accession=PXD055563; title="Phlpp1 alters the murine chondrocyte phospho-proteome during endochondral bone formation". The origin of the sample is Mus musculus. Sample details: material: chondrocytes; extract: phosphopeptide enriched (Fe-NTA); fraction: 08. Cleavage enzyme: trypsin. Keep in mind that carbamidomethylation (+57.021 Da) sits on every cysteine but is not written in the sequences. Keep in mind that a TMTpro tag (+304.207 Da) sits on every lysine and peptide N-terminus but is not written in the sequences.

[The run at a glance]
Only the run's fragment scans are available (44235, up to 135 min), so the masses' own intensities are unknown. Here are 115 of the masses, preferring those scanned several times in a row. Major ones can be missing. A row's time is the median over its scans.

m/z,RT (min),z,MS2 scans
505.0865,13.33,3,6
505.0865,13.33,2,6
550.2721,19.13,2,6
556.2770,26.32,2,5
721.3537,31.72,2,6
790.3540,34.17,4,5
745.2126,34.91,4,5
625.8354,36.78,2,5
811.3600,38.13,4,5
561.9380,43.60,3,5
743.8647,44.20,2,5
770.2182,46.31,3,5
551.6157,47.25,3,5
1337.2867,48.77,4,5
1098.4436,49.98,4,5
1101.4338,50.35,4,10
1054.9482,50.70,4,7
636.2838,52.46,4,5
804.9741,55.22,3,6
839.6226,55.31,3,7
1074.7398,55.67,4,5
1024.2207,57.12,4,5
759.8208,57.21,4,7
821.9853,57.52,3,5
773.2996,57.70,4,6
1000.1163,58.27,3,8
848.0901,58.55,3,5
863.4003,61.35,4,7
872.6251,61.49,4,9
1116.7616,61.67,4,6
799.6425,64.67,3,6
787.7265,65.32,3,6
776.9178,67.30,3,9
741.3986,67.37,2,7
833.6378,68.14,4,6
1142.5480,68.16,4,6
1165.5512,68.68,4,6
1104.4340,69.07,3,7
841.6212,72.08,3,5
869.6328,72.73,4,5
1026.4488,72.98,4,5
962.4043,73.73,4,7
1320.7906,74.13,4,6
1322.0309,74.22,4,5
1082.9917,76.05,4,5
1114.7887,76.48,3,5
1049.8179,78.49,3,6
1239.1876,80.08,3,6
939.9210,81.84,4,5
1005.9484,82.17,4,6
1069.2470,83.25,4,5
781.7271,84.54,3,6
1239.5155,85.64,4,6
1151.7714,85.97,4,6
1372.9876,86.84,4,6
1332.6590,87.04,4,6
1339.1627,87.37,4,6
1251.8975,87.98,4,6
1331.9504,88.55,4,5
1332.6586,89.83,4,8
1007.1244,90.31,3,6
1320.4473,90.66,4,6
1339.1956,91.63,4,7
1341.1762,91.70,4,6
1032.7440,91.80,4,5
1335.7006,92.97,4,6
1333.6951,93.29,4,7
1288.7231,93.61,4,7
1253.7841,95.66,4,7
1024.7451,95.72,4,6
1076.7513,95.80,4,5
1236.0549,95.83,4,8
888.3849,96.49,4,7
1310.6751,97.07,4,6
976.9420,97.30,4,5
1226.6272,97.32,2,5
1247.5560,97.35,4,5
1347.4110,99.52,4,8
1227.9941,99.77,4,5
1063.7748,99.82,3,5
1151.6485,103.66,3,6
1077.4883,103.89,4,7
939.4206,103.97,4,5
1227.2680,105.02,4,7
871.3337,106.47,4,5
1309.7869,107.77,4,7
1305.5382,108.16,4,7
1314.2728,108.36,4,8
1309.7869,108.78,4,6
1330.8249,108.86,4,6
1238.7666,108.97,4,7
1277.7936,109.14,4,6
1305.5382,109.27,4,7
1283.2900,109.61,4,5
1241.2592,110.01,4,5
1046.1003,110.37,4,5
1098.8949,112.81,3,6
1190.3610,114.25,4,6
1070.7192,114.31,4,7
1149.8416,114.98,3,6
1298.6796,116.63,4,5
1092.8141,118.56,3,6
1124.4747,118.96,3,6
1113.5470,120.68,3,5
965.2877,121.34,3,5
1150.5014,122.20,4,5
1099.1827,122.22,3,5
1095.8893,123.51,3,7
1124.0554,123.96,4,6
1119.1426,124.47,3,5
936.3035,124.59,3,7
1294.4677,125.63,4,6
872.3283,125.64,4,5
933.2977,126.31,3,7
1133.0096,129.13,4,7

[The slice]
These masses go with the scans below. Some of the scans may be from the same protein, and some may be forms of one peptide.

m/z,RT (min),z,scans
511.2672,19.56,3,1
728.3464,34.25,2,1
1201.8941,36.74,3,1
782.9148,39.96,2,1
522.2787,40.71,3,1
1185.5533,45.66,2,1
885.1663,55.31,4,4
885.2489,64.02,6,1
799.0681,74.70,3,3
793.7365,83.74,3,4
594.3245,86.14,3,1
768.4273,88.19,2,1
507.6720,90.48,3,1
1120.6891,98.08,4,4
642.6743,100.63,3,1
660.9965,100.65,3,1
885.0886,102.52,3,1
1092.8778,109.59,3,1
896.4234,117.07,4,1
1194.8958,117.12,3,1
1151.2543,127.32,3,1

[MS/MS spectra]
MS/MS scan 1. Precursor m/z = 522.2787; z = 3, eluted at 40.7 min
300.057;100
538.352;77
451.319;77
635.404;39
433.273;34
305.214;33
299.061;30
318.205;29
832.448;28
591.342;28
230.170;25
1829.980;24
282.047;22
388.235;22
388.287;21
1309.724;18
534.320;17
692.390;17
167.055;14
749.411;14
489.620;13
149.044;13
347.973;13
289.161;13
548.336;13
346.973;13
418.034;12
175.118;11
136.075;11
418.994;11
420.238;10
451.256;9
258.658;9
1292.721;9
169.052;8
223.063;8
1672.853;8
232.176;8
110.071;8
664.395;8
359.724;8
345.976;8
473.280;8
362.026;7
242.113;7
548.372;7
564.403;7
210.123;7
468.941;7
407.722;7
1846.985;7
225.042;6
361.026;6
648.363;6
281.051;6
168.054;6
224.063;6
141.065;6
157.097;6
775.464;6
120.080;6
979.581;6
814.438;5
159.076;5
Annotated peaks: 451.319 = y1 +K, 538.352 = y2 +S, 635.404 = y3 +P, 318.205 = y3 2+, 433.273 = b1 +Q, 534.320 = b2 +T, 591.342 = b3 +G, 692.390 = b4 +T, 749.411 = b5 +G, 359.724 = y4-H3PO4 2+, 775.464 = y5-H3PO4, 388.235 = y5-H3PO4 2+, 832.448 = b6-H3PO4, 664.395 = a4, 489.620 = precursor-H3PO4 3+, 305.214 = intact tag
Proposed sequence: QTGTGT(+79.97)PSK
How sure: 99%
Source protein: Nuclear pore complex protein Nup153 (Nup153, E9Q3G8)

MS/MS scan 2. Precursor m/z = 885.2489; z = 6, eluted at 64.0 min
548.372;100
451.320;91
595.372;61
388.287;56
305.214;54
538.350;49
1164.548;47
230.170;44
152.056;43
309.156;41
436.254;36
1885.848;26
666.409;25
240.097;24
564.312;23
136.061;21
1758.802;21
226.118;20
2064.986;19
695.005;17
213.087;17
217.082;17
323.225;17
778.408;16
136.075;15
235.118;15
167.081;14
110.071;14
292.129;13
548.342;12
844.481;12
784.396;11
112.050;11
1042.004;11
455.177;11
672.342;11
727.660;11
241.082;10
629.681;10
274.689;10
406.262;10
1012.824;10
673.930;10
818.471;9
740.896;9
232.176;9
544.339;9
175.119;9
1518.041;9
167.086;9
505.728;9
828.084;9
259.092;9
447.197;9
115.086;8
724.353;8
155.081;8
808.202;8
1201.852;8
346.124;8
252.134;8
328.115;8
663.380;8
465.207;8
Annotated peaks: 451.320 = y1 +K, 538.350 = y2 +S, 595.372 = y3 +G, 666.409 = y4 +A, 436.254 = b1 +M, 564.312 = b2 +Q, 663.380 = b3 +V, 778.408 = b4 +D, 1164.548 = b7 +QEE, 1885.848 = b13, 328.115 = int. ESE-H2O, 346.124 = int. ESE, 465.207 = int. EPHT, 844.481 = int. PAENK, 110.071 = immonium H, 305.214 = intact tag
Proposed sequence: MQVDQEEPHTEEQQQQPQTPAENKAESEEMETS(+79.97)QAGSK
How sure: 35%
Other contenders: MQVDQEEPHTEEQQQQPQT(+79.97)PAENKAESEEMETSQAGSK 25%; MQVDQEEPHTEEQQQQPQTPAENKAESEEMET(+79.97)SQAGSK 20%; MQVDQEEPHTEEQQQQPQTPAENKAES(+79.97)EEMETSQAGSK 10%
Source protein: Heat shock 70 kDa protein 4 (Hspa4, Q61316)

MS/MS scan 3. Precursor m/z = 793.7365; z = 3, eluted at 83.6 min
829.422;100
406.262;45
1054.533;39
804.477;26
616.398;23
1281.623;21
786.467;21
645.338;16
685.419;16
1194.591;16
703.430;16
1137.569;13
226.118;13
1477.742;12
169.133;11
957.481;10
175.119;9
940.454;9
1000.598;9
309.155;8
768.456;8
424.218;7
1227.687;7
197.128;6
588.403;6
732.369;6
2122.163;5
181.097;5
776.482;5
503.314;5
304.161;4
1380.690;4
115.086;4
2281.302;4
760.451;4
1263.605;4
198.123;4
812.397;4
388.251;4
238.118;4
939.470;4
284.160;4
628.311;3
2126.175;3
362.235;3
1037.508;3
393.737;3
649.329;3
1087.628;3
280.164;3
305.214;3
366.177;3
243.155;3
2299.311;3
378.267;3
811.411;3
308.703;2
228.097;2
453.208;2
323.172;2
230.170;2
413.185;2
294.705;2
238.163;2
Annotated peaks: 175.119 = y1 +R, 304.161 = y2 +E, 645.338 = y5 +PMI, 323.172 = y5 2+, 732.369 = y6 +S, 829.422 = y7 +P, 957.481 = y8 +Q, 1054.533 = y9 +P, 406.262 = b1 +T, 503.314 = b2 +P, 616.398 = b3 +I, 703.430 = b4 +S, 804.477 = b5 +T, 1000.598 = b7 +PV, 1087.628 = b8 +S, 628.311 = y5-NH3, 811.411 = y7-H2O, 812.397 = y7-NH3, 939.470 = y8-H2O, 940.454 = y8-NH3, 1037.508 = y9-NH3, 1137.569 = y10-H3PO4, 1194.591 = y11-H3PO4, 1281.623 = y12-H3PO4, 1380.690 = y13-H3PO4, 1477.742 = y14-H3PO4, 685.419 = b4-H2O, 786.467 = b5-H2O, 1227.687 = b10-H3PO4, 378.267 = a1, 588.403 = a3, 776.482 = a5, 169.133 = int. PV-CO, 197.128 = int. PV, 198.123 = int. PQ-CO, 226.118 = int. PQ, 284.160 = int. PVS, 413.185 = int. PSPM, 305.214 = intact tag
Proposed sequence: TPISTPVSGT(+79.97)PQPSPMIER
How sure: 99%
Source protein: BAR/IMD domain-containing adapter protein 2-like 1 (Baiap2l1, Q9DBJ3)

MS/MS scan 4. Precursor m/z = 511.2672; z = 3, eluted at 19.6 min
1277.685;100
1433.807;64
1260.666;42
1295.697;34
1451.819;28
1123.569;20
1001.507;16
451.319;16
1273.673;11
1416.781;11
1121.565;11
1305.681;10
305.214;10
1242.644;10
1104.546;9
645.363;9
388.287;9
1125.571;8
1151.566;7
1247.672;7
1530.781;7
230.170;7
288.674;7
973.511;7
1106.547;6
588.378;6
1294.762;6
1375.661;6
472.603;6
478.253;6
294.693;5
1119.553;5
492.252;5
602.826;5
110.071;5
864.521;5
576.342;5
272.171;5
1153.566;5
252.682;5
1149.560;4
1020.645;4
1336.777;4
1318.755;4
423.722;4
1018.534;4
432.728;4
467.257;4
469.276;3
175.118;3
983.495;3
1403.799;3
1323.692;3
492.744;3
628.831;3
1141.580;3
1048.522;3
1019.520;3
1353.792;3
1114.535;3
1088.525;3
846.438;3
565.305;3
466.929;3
Annotated peaks: 451.319 = y1 +K, 588.378 = y2 +H, 294.693 = y2 2+, 576.342 = b2 +RD, 288.674 = b2 2+, 645.363 = b3-H3PO4, 846.438 = b5-H3PO4, 423.722 = b5-H3PO4 2+, 983.495 = b6-H3PO4, 492.252 = b6-H3PO4 2+, 110.071 = immonium H, 305.214 = intact tag
Proposed sequence: RDS(+79.97)SNHK
How sure: 70%
Other contenders: RDSS(+79.97)NHK 20%
Source protein: Neurogenic locus notch homolog protein 2 (Notch2, O35516)

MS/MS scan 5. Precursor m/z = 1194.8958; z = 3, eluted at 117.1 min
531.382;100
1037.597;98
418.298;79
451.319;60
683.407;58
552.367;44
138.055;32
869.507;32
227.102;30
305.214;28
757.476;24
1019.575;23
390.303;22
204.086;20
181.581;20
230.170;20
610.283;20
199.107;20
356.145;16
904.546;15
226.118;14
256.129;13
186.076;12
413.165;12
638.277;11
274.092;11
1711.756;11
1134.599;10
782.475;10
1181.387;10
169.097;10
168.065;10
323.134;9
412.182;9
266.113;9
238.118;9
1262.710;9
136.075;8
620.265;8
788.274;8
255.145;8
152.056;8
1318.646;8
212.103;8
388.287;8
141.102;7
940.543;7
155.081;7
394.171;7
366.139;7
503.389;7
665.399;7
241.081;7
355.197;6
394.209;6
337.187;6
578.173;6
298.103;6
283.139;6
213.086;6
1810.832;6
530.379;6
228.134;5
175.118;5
Annotated peaks: 451.319 = y1 +K, 552.367 = y2 +T, 683.407 = y3 +M, 782.475 = y4 +V, 869.507 = y5 +S, 940.543 = y6 +A, 1037.597 = y7 +P, 1262.710 = y10 +PGA, 418.298 = b1 +L, 531.382 = b2 +L, 757.476 = b4 +PE, 904.546 = b5 +F, 1019.575 = b6 +D, 1134.599 = b7 +D, 665.399 = y3-H2O, 1318.646 = b9-H3PO4, 1711.756 = b12-H3PO4, 1810.832 = b13-H3PO4, 390.303 = a1, 503.389 = a2, 141.102 = int. AP-CO, 155.081 = int. GP, 169.097 = int. AP, 199.107 = int. PE-CO, 212.103 = int. GPG, 226.118 = int. PGA, 227.102 = int. PE, 238.118 = int. PAS-H2O, 256.129 = int. PAS, 283.139 = int. GPGA, 355.197 = int. PASV, 356.145 = int. PEE, 394.209 = int. PGAPA, 413.165 = int. PEEG, 136.075 = immonium Y, 305.214 = intact tag
Proposed sequence: LLPEFDDS(+79.97)DYDDVPEEGPGAPASVMTK
How sure: 99%
Source protein: Arf-GAP with Rho-GAP domain, ANK repeat and PH domain-containing protein 1 (Arap1, Q4LDD4)

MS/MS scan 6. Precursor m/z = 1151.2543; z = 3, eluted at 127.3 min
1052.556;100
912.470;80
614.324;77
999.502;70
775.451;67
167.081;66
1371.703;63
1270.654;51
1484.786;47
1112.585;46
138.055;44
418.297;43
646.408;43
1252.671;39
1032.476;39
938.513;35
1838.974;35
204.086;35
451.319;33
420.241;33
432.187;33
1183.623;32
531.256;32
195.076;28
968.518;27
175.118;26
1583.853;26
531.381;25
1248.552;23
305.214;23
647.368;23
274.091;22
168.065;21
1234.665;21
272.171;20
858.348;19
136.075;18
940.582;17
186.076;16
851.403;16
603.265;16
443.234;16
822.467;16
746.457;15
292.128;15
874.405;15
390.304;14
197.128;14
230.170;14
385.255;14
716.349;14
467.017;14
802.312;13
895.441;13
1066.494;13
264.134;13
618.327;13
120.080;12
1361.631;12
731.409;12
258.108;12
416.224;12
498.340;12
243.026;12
Annotated peaks: 175.118 = y1 +R, 443.234 = y4 +GPN, 603.265 = y5 +C, 716.349 = y6 +L, 912.470 = y8 +PV, 999.502 = y9 +S, 1112.585 = y10 +L, 1183.623 = y11 +A, 1270.654 = y12 +S, 1371.703 = y13 +T, 1484.786 = y14 +L, 1583.853 = y15 +V, 1838.974 = y18 +PGT, 968.518 = y19 2+ +P, 418.297 = b1 +L, 531.381 = b2 +L, 646.408 = b3 +D, 775.451 = b4 +E, 938.513 = b5 +Y, 1052.556 = b6 +N, 1252.671 = b8 +VT, 895.441 = y8-NH3, 1234.665 = b8-H2O, 390.304 = a1, 197.128 = int. PV, 136.075 = immonium Y, 305.214 = intact tag
Proposed sequence: LLDEYNVTPS(+79.97)PPGTVLTSALSPVLCGPNR
How sure: 95%
Source protein: Neurogenic locus notch homolog protein 2 (Notch2, O35516)

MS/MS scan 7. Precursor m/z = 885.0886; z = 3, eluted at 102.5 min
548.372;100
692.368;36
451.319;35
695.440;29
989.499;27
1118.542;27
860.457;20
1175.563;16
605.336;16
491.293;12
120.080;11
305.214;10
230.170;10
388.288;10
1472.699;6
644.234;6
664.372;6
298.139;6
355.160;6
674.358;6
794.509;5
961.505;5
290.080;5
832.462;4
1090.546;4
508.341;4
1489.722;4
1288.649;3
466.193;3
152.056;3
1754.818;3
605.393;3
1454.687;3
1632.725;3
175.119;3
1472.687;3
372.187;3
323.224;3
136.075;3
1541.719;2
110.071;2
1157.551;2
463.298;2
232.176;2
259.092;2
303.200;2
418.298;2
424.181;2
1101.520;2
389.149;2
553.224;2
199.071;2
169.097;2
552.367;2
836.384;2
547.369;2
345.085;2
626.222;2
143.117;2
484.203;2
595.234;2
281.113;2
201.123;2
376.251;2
Annotated peaks: 451.319 = y1 +K, 548.372 = y2 +P, 695.440 = y3 +F, 794.509 = y4 +V, 491.293 = b1 +W, 605.336 = b2 +N, 692.368 = b3 +S, 860.457 = b5 +PA, 989.499 = b6 +E, 1118.542 = b7 +E, 1175.563 = b8 +G, 1288.649 = b9 +L, 674.358 = b3-H2O, 1101.520 = b7-NH3, 1157.551 = b8-H2O, 1472.699 = b11-H3PO4, 1632.725 = b12-H3PO4, 463.298 = a1, 664.372 = a3, 832.462 = a5, 961.505 = a6, 1090.546 = a7, 169.097 = int. PA, 259.092 = int. EE, 290.080 = int. CE, 298.139 = int. PAE, 389.149 = int. CEV, 484.203 = int. PAEEG, 120.080 = immonium F, 305.214 = intact tag
Proposed sequence: WNSPAEEGLS(+79.97)DCEVFPK
How sure: 99%
Source protein: Heat shock 70 kDa protein 4 (Hspa4, Q61316)

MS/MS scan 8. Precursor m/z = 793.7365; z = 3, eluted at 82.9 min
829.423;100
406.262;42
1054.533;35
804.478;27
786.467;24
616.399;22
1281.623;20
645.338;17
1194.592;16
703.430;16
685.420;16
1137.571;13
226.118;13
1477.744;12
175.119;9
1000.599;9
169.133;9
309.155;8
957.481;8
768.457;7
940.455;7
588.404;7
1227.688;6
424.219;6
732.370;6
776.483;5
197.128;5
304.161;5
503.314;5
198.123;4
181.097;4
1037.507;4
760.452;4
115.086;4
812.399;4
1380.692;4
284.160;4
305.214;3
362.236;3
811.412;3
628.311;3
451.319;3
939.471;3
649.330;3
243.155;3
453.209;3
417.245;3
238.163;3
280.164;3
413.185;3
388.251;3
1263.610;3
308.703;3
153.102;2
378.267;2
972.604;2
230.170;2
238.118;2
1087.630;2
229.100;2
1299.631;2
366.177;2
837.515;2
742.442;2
Same precursor as scan 3. Shared peaks include scan 3's b8, y1, y2, y5, y6, y7, y8 and y9.
Annotated peaks: 175.119 = y1 +R, 304.161 = y2 +E, 417.245 = y3 +I, 645.338 = y5 +PM, 732.370 = y6 +S, 829.423 = y7 +P, 957.481 = y8 +Q, 1054.533 = y9 +P, 406.262 = b1 +T, 503.314 = b2 +P, 616.399 = b3 +I, 703.430 = b4 +S, 804.478 = b5 +T, 1000.599 = b7 +PV, 1087.630 = b8 +S, 628.311 = y5-NH3, 811.412 = y7-H2O, 812.399 = y7-NH3, 939.471 = y8-H2O, 940.455 = y8-NH3, 1037.507 = y9-NH3, 1137.571 = y10-H3PO4, 1194.592 = y11-H3PO4, 1281.623 = y12-H3PO4, 1380.692 = y13-H3PO4, 1477.744 = y14-H3PO4, 685.420 = b4-H2O, 786.467 = b5-H2O, 1227.688 = b10-H3PO4, 378.267 = a1, 588.404 = a3, 776.483 = a5, 972.604 = a7, 169.133 = int. PV-CO, 197.128 = int. PV, 198.123 = int. PQ-CO, 226.118 = int. PQ, 229.100 = int. PM, 284.160 = int. PVS, 413.185 = int. PSPM, 305.214 = intact tag
Proposed sequence: TPISTPVSGT(+79.97)PQPSPMIER
How sure: 99%
Source protein: BAR/IMD domain-containing adapter protein 2-like 1 (Baiap2l1, Q9DBJ3)

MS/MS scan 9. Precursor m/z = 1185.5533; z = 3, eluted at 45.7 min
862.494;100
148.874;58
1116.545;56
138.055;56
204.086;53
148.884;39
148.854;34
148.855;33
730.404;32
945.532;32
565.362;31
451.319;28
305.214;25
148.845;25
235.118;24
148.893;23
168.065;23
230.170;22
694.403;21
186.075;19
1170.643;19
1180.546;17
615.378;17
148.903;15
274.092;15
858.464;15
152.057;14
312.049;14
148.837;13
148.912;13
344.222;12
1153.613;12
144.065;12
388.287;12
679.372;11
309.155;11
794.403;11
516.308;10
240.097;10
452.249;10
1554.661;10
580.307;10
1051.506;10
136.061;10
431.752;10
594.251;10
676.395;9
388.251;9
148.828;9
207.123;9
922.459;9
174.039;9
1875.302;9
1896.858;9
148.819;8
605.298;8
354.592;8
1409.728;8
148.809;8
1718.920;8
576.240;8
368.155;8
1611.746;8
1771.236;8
Annotated peaks: 451.319 = y1 +K, 565.362 = y2 +N, 694.403 = y3 +E, 862.494 = y5 +PA, 431.752 = y5 2+, 452.249 = b1 +M(+15.99), 580.307 = b2 +Q, 679.372 = b3 +V, 794.403 = b4 +D, 922.459 = b5 +Q, 1051.506 = b6 +E, 1180.546 = b7 +E, 676.395 = y3-H2O, 945.532 = y6-H3PO4, 1170.643 = y8-H3PO4, 516.308 = b2-CH4SO, 615.378 = b3-CH4SO, 730.404 = b4-CH4SO, 858.464 = b5-CH4SO, 1116.545 = b7-CH4SO, 368.155 = int. HTE, 594.251 = int. PHTEE, 305.214 = intact tag
Proposed sequence: M(+15.99)QVDQEEPHTEEQQQQPQT(+79.97)PAENK selected as M+1
How sure: 99%
Source protein: Heat shock 70 kDa protein 4 (Hspa4, Q61316)

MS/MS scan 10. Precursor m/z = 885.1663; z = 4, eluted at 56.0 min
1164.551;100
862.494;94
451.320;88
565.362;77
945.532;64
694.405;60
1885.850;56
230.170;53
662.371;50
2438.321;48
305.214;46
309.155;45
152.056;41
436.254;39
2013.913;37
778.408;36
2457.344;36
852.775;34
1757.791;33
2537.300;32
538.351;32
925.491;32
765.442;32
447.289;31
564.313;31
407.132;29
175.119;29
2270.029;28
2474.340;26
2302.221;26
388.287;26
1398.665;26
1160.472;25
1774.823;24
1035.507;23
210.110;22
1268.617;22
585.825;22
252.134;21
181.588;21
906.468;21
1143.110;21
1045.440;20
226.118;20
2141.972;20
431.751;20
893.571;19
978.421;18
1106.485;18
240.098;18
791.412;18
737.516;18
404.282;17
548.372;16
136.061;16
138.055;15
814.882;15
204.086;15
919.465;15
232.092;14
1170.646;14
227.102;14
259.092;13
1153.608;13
Annotated peaks: 451.320 = y1 +K, 565.362 = y2 +N, 694.405 = y3 +E, 765.442 = y4 +A, 862.494 = y5 +P, 431.751 = y5 2+, 1268.617 = y8 +PQT(+79.97), 436.254 = b1 +M, 564.313 = b2 +Q, 778.408 = b4 +VD, 906.468 = b5 +Q, 1035.507 = b6 +E, 1164.551 = b7 +E, 1398.665 = b9 +PH, 814.882 = b11 2+ +TE, 1757.791 = b12 +E, 1885.850 = b13 +Q, 2013.913 = b14 +Q, 2141.972 = b15 +Q, 2270.029 = b16 +Q, 945.532 = y6-H3PO4, 1170.646 = y8-H3PO4, 585.825 = y8-H3PO4 2+, 226.118 = int. QP, 227.102 = int. EP, 259.092 = int. EE, 407.132 = int. PQT(+79.97), 305.214 = intact tag
Proposed sequence: MQVDQEEPHTEEQQQQPQT(+79.97)PAENK
How sure: 99%
Source protein: Heat shock 70 kDa protein 4 (Hspa4, Q61316)

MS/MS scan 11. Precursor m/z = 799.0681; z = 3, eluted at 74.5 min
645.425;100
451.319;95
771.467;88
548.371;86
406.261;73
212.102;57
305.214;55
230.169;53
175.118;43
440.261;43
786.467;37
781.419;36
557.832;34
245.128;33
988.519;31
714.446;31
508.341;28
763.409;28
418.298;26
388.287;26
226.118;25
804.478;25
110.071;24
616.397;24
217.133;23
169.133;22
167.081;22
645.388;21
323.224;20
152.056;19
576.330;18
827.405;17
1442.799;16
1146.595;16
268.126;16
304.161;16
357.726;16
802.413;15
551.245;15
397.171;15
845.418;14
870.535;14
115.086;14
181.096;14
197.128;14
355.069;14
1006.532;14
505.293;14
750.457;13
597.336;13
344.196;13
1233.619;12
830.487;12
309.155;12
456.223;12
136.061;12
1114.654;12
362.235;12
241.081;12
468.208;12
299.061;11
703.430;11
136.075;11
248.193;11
Annotated peaks: 175.118 = y1 +R, 304.161 = y2 +E, 845.418 = y7, 406.261 = b1 +T, 616.397 = b3 +PI, 703.430 = b4 +S, 804.478 = b5 +T, 597.336 = y5-CH4SO, 781.419 = y7-CH4SO, 827.405 = y7-H2O, 1006.532 = y9-CH4SO, 786.467 = b5-H2O, 305.214 = intact tag
Proposed sequence: TPISTPVSGT(+79.97)PQPSPM(+15.99)IER
How sure: 45%
Other contenders: TPISTPVS(+79.97)GTPQPSPM(+15.99)IER 20%; TPISTPVSGTPQPS(+79.97)PM(+15.99)IER 15%
Source protein: BAR/IMD domain-containing adapter protein 2-like 1 (Baiap2l1, Q9DBJ3)

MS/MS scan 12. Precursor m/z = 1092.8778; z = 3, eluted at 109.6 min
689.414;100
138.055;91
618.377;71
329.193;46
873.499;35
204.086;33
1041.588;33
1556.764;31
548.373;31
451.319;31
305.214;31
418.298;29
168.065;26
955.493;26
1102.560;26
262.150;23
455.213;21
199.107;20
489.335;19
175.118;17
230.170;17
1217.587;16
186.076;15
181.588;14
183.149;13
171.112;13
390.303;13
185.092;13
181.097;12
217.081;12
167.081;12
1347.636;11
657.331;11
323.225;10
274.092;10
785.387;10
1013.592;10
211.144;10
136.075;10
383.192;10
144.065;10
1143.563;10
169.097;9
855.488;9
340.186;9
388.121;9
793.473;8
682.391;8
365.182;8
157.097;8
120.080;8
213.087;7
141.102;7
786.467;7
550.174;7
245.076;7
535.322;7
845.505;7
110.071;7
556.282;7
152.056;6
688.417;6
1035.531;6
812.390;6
Annotated peaks: 175.118 = y1 +R, 329.193 = y3 +PG, 418.298 = b1 +L, 489.335 = b2 +A, 618.377 = b3 +E, 689.414 = b4 +A, 786.467 = b5 +P, 873.499 = b6 +S, 1041.588 = b8 +PA, 556.282 = y6-H3PO4, 657.331 = y7-H3PO4, 785.387 = y8-H3PO4, 955.493 = y10-H3PO4, 1102.560 = y11-H3PO4, 1217.587 = y12-H3PO4, 1556.764 = y15-H3PO4, 855.488 = b6-H2O, 390.303 = a1, 845.505 = a6, 1013.592 = a8, 141.102 = int. AP-CO, 157.097 = int. PS-CO, 167.081 = int. PS-H2O, 169.097 = int. AP, 171.112 = int. GL, 181.097 = int. PT-H2O, 183.149 = int. PL-CO, 185.092 = int. PS, 199.107 = int. PT, 211.144 = int. PL, 217.081 = int. ED-CO, 245.076 = int. ED, 340.186 = int. PLE, 383.192 = int. PTPS, 455.213 = int. PLED, 120.080 = immonium F, 305.214 = intact tag
Proposed sequence: LAEAPSPAPTPSPTPLEDFGLQTSAS(+79.97)PGR selected as M+1
How sure: 80%
Other contenders: LAEAPSPAPTPSPTPLEDFGLQTS(+79.97)ASPGR selected as M+1 15%
Source protein: Protein scribble homolog (Scrib, Q80U72)

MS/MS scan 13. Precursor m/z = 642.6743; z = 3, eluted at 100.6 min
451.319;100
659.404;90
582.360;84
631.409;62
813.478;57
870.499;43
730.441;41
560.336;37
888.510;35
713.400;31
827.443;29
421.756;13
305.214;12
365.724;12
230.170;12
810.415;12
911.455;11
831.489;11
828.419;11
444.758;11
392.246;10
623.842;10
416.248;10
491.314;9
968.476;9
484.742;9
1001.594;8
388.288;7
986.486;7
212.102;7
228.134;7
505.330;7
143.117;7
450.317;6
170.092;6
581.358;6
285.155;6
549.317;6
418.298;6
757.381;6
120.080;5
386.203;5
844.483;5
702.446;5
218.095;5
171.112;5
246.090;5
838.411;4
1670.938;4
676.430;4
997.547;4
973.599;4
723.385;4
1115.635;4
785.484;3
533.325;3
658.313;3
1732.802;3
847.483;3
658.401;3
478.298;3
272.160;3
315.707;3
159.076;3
Annotated peaks: 451.319 = y1 +K, 582.360 = y2 +M, 713.400 = y3 +M, 827.443 = y4 +N, 997.547 = y6 +GL, 392.246 = b1 +S, 491.314 = b2 +V, 658.313 = b3 +S(+79.97), 757.381 = b4 +V, 828.419 = b5 +A, 986.486 = b7 +TG, 560.336 = b3-H3PO4, 659.404 = b4-H3PO4, 730.441 = b5-H3PO4, 810.415 = b5-H2O, 831.489 = b6-H3PO4, 911.455 = b6-H2O, 888.510 = b7-H3PO4, 968.476 = b7-H2O, 1001.594 = b8-H3PO4, 1115.635 = b9-H3PO4, 143.117 = int. VA-CO, 159.076 = int. TG, 171.112 = int. VA, 218.095 = int. NM-CO, 228.134 = int. LN, 246.090 = int. NM, 272.160 = int. VAT, 285.155 = int. GLN, 386.203 = int. TGLN, 305.214 = intact tag
Proposed sequence: SVS(+79.97)VATGLNMMK
How sure: 99%
Source protein: BAR/IMD domain-containing adapter protein 2-like 1 (Baiap2l1, Q9DBJ3)

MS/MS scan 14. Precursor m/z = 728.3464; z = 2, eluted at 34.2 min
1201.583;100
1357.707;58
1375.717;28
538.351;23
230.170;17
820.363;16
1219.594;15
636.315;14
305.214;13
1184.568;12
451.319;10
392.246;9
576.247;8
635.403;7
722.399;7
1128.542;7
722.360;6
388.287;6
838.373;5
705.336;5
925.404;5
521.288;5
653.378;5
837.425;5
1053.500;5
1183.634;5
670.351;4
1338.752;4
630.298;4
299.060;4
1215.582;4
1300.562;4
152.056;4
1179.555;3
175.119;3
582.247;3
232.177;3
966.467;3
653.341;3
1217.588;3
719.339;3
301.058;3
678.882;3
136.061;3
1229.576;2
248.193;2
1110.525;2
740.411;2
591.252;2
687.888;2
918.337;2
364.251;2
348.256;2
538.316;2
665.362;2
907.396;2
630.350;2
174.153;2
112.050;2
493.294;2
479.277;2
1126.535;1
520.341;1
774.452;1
Annotated peaks: 451.319 = y1 +K, 538.351 = y2 +S, 653.378 = y3 +D, 392.246 = b1 +S, 521.288 = b2 +E, 636.315 = b3 +D, 918.337 = b5 +S(+79.97)D, 520.341 = y2-H2O, 722.399 = y4-H3PO4, 837.425 = y5-H3PO4, 966.467 = y6-H3PO4, 705.336 = b4-H3PO4, 907.396 = b6-H3PO4, 364.251 = a1, 493.294 = a2, 719.339 = precursor-H2O 2+, 305.214 = intact tag
Proposed sequence: SEDS(+79.97)DSK
How sure: 99%
Source protein: Ribosomal oxygenase 1 (Riox1, Q9JJF3)

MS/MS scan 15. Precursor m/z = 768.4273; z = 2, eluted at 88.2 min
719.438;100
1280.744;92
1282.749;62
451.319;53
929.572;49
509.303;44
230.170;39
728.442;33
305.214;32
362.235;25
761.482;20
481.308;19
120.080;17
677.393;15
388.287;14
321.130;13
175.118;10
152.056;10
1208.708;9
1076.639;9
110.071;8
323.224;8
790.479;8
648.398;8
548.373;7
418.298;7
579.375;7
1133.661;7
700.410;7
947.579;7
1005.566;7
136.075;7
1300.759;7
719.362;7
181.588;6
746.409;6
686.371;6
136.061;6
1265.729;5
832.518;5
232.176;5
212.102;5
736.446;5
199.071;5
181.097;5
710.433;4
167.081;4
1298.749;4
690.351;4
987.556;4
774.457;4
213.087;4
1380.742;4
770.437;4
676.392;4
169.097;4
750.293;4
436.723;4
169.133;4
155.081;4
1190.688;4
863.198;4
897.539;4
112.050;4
Annotated peaks: 451.319 = y1 +K, 579.375 = y2 +Q, 362.235 = b1 +G, 509.303 = b2 +F, 677.393 = b4 +PA, 790.479 = b5 +L, 648.398 = y3-H3PO4, 761.482 = y4-H3PO4, 832.518 = y5-H3PO4, 929.572 = y6-H3PO4, 1076.639 = y7-H3PO4, 987.556 = b7-H3PO4, 481.308 = a2, 719.438 = precursor-H3PO4 2+, 169.097 = int. PA, 120.080 = immonium F, 305.214 = intact tag
Proposed sequence: GFPALS(+79.97)QK
How sure: 99%
Source protein: Protein numb homolog (Numb, Q9QZS3) (or a close relative)

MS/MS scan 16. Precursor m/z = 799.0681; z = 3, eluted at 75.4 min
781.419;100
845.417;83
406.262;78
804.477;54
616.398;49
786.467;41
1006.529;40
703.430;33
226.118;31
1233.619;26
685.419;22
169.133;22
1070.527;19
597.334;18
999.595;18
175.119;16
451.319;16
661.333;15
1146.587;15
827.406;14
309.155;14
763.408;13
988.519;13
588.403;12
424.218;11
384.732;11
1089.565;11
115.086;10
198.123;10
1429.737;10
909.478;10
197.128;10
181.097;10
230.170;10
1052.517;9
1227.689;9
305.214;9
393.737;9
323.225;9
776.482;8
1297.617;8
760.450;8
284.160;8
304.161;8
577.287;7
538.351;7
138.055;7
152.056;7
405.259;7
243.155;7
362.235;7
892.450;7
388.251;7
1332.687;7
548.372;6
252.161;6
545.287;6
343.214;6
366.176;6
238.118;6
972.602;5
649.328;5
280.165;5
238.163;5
Against scan 3, this peptide measures about 15.99 Da heavier. Recurring here: that scan's b1, b3, b4, b5, y1 and y2. Shifted by that mass: that scan's y5 to 661.333, y7 to 845.417, y9 to 1070.527.
Annotated peaks: 175.119 = y1 +R, 304.161 = y2 +E, 661.333 = y5 +PM(+15.99)I, 845.417 = y7 +PS, 1070.527 = y9 +PQ, 406.262 = b1 +T, 616.398 = b3 +PI, 703.430 = b4 +S, 804.477 = b5 +T, 597.334 = y5-CH4SO, 366.176 = y6-NH3 2+, 781.419 = y7-CH4SO, 827.406 = y7-H2O, 909.478 = y8-CH4SO, 1006.529 = y9-CH4SO, 1052.517 = y9-H2O, 577.287 = y10-H3PO4 2+, 1297.617 = y12-H3PO4, 685.419 = b4-H2O, 786.467 = b5-H2O, 1227.689 = b10-H3PO4, 588.403 = a3, 776.482 = a5, 169.133 = int. PV-CO, 197.128 = int. PV, 198.123 = int. PQ-CO, 226.118 = int. PQ, 284.160 = int. PVS, 305.214 = intact tag
Proposed sequence: TPISTPVSGT(+79.97)PQPSPM(+15.99)IER
How sure: 90%
Other contenders: TPISTPVS(+79.97)GTPQPSPM(+15.99)IER 10%
Source protein: BAR/IMD domain-containing adapter protein 2-like 1 (Baiap2l1, Q9DBJ3)

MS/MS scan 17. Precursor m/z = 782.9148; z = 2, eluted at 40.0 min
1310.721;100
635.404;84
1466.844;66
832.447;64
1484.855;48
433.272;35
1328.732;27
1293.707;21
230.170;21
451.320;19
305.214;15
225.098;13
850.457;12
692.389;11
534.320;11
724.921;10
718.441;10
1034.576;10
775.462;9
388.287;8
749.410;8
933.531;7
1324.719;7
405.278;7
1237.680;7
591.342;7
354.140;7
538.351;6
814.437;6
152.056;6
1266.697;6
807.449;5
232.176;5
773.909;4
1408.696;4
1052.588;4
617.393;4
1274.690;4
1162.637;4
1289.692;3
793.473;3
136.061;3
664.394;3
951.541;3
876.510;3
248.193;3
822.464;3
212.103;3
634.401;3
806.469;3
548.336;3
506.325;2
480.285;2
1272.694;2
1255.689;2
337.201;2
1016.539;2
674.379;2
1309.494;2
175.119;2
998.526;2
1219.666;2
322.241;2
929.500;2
Same neutral mass as scan 1, at another charge. Shared peaks include scan 1's b1, b2, b3, b4, b5, y1, y2 and y3.
Annotated peaks: 451.320 = y1 +K, 538.351 = y2 +S, 635.404 = y3 +P, 433.272 = b1 +Q, 534.320 = b2 +T, 591.342 = b3 +G, 692.389 = b4 +T, 749.410 = b5 +G, 617.393 = y3-H2O, 718.441 = y4-H3PO4, 775.462 = y5-H3PO4, 876.510 = y6-H3PO4, 933.531 = y7-H3PO4, 1034.576 = y8-H3PO4, 674.379 = b4-H2O, 832.447 = b6-H3PO4, 929.500 = b7-H3PO4, 1016.539 = b8-H3PO4, 405.278 = a1, 506.325 = a2, 664.394 = a4, 773.909 = precursor-H2O 2+, 305.214 = intact tag
Proposed sequence: QTGTGT(+79.97)PSK
How sure: 99%
Source protein: Nuclear pore complex protein Nup153 (Nup153, E9Q3G8)

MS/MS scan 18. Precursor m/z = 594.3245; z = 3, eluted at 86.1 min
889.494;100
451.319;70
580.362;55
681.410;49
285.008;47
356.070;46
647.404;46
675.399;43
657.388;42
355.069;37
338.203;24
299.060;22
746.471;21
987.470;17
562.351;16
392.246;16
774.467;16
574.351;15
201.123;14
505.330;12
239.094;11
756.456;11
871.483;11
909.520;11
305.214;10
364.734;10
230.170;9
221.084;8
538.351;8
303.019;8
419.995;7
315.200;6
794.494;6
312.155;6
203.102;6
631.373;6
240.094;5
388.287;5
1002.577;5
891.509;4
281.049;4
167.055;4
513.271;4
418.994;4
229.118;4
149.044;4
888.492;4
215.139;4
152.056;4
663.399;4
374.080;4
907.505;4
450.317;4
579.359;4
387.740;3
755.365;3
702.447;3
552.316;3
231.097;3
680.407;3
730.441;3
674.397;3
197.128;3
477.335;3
Annotated peaks: 451.319 = y1 +K, 580.362 = y2 +E, 681.410 = y3 +T, 794.494 = y4 +L, 909.520 = y5 +D, 392.246 = b1 +S, 505.330 = b2 +I, 987.470 = b6, 562.351 = y2-H2O, 663.399 = y3-H2O, 891.509 = y5-H2O, 574.351 = b3-H3PO4, 675.399 = b4-H3PO4, 755.365 = b4-H2O, 774.467 = b5-H3PO4, 889.494 = b6-H3PO4, 1002.577 = b7-H3PO4, 477.335 = a2, 197.128 = int. LT-H2O, 201.123 = int. TV, 203.102 = int. TE-CO, 215.139 = int. LT, 229.118 = int. DL, 231.097 = int. TE, 305.214 = intact tag
Proposed sequence: SIS(+79.97)TVDLTEK
How sure: 90%
Other contenders: SIST(+79.97)VDLTEK 5%
Source protein: BAR/IMD domain-containing adapter protein 2-like 1 (Baiap2l1, Q9DBJ3)

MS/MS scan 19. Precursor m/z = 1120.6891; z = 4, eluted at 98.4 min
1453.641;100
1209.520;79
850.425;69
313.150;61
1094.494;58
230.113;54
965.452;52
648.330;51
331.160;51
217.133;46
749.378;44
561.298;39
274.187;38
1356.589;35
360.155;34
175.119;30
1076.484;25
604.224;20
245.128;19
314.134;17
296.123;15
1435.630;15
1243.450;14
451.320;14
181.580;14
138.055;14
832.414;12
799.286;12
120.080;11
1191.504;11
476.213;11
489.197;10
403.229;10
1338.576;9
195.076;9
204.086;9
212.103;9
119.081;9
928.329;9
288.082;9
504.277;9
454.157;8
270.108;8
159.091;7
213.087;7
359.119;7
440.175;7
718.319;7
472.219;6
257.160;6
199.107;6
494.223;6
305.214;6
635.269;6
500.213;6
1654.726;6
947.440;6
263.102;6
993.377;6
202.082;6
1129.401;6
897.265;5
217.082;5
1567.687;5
Annotated peaks: nothing assigned
Proposed sequence: unknown

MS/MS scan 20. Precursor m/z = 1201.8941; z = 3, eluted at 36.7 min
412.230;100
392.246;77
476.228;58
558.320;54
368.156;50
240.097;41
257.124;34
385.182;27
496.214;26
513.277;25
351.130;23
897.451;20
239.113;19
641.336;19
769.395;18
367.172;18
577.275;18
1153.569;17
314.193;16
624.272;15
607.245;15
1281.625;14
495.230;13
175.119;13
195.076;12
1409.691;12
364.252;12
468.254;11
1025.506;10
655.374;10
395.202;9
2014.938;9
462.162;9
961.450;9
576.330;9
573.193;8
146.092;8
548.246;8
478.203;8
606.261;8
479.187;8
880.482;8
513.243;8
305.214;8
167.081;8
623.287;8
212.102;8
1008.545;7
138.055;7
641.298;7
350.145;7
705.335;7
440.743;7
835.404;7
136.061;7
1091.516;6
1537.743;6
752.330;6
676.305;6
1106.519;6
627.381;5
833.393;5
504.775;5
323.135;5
Annotated peaks: 175.119 = y1 +R, 476.228 = y4 +PGM(+15.99), 577.275 = y5 +T, 705.335 = y6 +Q, 833.393 = y7 +Q, 961.450 = y8 +Q, 392.246 = b1 +S, 1106.519 = b7, 412.230 = y4-CH4SO, 513.277 = y5-CH4SO, 641.336 = y6-CH4SO, 769.395 = y7-CH4SO, 897.451 = y8-CH4SO, 1025.506 = y9-CH4SO, 1153.569 = y10-CH4SO, 1281.625 = y11-CH4SO, 1409.691 = y12-CH4SO, 1537.743 = y13-CH4SO, 558.320 = b3-H3PO4, 655.374 = b4-H3PO4, 880.482 = b6-H3PO4, 1008.545 = b7-H3PO4, 364.252 = a1, 385.182 = int. QQQ, 513.243 = int. QQQQ, 305.214 = intact tag
Proposed sequence: SPS(+79.97)PPQQQQQQQQQQQQQQQQQTPGM(+15.99)R
How sure: 90%
Source protein: Rho GTPase-activating protein 17 (Arhgap17, Q3UIA2)

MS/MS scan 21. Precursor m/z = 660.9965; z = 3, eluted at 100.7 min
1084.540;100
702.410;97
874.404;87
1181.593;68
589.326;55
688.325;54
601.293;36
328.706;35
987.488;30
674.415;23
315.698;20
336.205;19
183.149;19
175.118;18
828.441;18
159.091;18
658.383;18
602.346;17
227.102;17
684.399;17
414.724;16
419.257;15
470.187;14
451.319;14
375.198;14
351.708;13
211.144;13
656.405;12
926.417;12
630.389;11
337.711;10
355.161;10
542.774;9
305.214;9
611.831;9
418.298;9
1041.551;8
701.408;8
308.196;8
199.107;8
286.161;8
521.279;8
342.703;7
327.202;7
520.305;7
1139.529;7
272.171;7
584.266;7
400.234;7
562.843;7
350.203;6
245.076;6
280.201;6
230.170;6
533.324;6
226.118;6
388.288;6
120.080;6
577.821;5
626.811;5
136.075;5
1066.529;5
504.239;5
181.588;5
Annotated peaks: 175.118 = y1 +R, 375.198 = y3 +AE, 504.239 = y4 +E, 601.293 = y5 +P, 688.325 = y6 +S, 874.404 = y7 +W, 987.488 = y8 +L, 1084.540 = y9 +P, 542.774 = y9 2+, 1181.593 = y10 +P, 419.257 = b1 +N, 520.305 = b2 +T, 584.266 = y5-NH3, 1066.529 = y9-H2O, 589.326 = b3-H3PO4, 702.410 = b4-H3PO4, 183.149 = int. LP-CO, 199.107 = int. PE-CO, 211.144 = int. LP, 227.102 = int. PE, 308.196 = int. LPP, 159.091 = immonium W, 305.214 = intact tag
Proposed sequence: NTS(+79.97)LPPLWSPEAER
How sure: 98%
Source protein: Nuclear pore complex protein Nup153 (Nup153, E9Q3G8)

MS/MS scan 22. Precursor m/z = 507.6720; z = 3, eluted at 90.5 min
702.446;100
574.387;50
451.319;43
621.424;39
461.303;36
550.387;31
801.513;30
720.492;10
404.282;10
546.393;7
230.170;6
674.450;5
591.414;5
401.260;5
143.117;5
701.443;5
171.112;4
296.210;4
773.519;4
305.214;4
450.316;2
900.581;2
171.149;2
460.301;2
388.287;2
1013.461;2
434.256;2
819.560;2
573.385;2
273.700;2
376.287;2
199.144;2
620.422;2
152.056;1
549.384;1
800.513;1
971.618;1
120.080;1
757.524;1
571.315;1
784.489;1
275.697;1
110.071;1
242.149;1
Annotated peaks: 451.319 = y1 +K, 550.387 = y2 +V, 275.697 = y2 2+, 621.424 = y3 +A, 720.492 = y4 +V, 819.560 = y5 +V, 404.282 = b1 +V, 461.303 = b2 +G, 574.387 = b3 +L, 702.446 = b4 +Q, 801.513 = b5 +V, 900.581 = b6 +V, 971.618 = b7 +A, 784.489 = b5-NH3, 376.287 = a1, 546.393 = a3, 674.450 = a4, 773.519 = a5, 143.117 = int. GL-CO, 171.112 = int. GL, 171.149 = int. VV-CO, 199.144 = int. VV, 242.149 = int. LQ, 305.214 = intact tag
Proposed sequence: VGLQVVAVK
How sure: 99%
Source protein: 60 kDa heat shock protein, mitochondrial (Hspd1, P63038)

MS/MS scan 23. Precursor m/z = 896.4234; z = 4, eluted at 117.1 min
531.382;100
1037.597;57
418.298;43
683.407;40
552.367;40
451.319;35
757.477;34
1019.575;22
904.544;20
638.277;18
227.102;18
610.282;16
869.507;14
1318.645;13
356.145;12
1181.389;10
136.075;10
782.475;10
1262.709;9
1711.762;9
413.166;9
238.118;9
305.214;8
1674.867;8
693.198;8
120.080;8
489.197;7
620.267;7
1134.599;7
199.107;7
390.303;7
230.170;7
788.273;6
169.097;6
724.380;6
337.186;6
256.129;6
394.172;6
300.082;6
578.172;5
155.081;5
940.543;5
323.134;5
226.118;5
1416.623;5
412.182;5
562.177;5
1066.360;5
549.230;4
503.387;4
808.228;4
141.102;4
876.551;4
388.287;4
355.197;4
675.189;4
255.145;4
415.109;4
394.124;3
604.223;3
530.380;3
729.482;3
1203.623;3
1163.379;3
Same neutral mass as scan 5, in a different charge state and at about the same time. Recurring here: scan 5's y1, y2, y3, y4, y5, y6, y7 and y10.
Annotated peaks: 451.319 = y1 +K, 552.367 = y2 +T, 683.407 = y3 +M, 782.475 = y4 +V, 869.507 = y5 +S, 940.543 = y6 +A, 1037.597 = y7 +P, 1262.709 = y10 +PGA, 1674.867 = y14, 418.298 = b1 +L, 531.382 = b2 +L, 757.477 = b4 +PE, 904.544 = b5 +F, 1019.575 = b6 +D, 1134.599 = b7 +D, 1416.623 = b9 +S(+79.97)D, 1203.623 = b8-H3PO4, 1318.645 = b9-H3PO4, 1711.762 = b12-H3PO4, 390.303 = a1, 503.387 = a2, 729.482 = a4, 876.551 = a5, 141.102 = int. AP-CO, 155.081 = int. GP, 169.097 = int. AP, 199.107 = int. PE-CO, 226.118 = int. PGA, 227.102 = int. PE, 238.118 = int. PAS-H2O, 256.129 = int. PAS, 355.197 = int. PASV, 356.145 = int. PEE, 394.124 = int. DYD, 413.166 = int. PEEG, 489.197 = int. PEFD, 604.223 = int. PEFDD, 120.080 = immonium F, 136.075 = immonium Y, 305.214 = intact tag
Proposed sequence: LLPEFDDS(+79.97)DYDDVPEEGPGAPASVMTK
How sure: 99%
Source protein: Arf-GAP with Rho-GAP domain, ANK repeat and PH domain-containing protein 1 (Arap1, Q4LDD4)

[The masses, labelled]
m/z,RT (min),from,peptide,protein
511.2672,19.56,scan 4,RDS(+79.97)SNHK (site uncertain),Notch2
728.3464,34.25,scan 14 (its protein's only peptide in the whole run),SEDS(+79.97)DSK,Riox1 (rests on one peptide)
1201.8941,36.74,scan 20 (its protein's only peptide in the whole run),SPS(+79.97)PPQQQQQQQQQQQQQQQQQTPGM(+15.99)R,Arhgap17 (rests on one peptide)
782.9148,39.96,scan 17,QTGTGT(+79.97)PSK,Nup153
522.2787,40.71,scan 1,QTGTGT(+79.97)PSK,Nup153
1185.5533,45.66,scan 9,M(+15.99)QVDQEEPHTEEQQQQPQT(+79.97)PAENK selected as M+1,Hspa4
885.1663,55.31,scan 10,MQVDQEEPHTEEQQQQPQT(+79.97)PAENK,Hspa4
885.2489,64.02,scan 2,MQVDQEEPHTEEQQQQPQTPAENKAESEEMETS(+79.97)QAGSK (site uncertain),Hspa4
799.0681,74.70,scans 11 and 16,TPISTPVSGT(+79.97)PQPSPM(+15.99)IER (site uncertain),Baiap2l1
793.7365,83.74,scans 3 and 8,TPISTPVSGT(+79.97)PQPSPMIER,Baiap2l1
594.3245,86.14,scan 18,SIS(+79.97)TVDLTEK (site uncertain),Baiap2l1
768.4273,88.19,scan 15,GFPALS(+79.97)QK,Numb (or a close relative)
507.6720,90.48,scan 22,VGLQVVAVK,Hspd1
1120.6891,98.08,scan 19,no label,-
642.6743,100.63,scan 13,SVS(+79.97)VATGLNMMK,Baiap2l1
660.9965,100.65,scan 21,NTS(+79.97)LPPLWSPEAER,Nup153
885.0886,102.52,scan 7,WNSPAEEGLS(+79.97)DCEVFPK,Hspa4
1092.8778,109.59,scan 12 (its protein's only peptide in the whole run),LAEAPSPAPTPSPTPLEDFGLQTSAS(+79.97)PGR selected as M+1 (site uncertain),Scrib (rests on one peptide)
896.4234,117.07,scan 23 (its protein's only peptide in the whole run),LLPEFDDS(+79.97)DYDDVPEEGPGAPASVMTK,Arap1 (rests on one peptide)
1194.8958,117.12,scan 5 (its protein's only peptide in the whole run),LLPEFDDS(+79.97)DYDDVPEEGPGAPASVMTK,Arap1 (rests on one peptide)
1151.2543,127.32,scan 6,LLDEYNVTPS(+79.97)PPGTVLTSALSPVLCGPNR,Notch2

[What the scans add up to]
- Scans 1, 17 and 21: 2 peptides of Nuclear pore complex protein Nup153 (Nup153, E9Q3G8). These scans cover residues 202-215 and 690-698 of its 1462 residues.
- Scans 2, 7, 9 and 10: 3 peptides of Heat shock 70 kDa protein 4 (Hspa4, Q61316). These scans cover residues 406-422 and 522-559 of its 841 residues.
- Scans 3, 8, 11, 13, 16 and 18: 3 peptides of BAR/IMD domain-containing adapter protein 2-like 1 (Baiap2l1, Q9DBJ3). These scans cover residues 248-266, 330-341 and 419-428 of its 514 residues.
- Scans 4 and 6: 2 peptides of Neurogenic locus notch homolog protein 2 (Notch2, O35516). These scans cover residues 1721-1727 and 2062-2090 of its 2473 residues.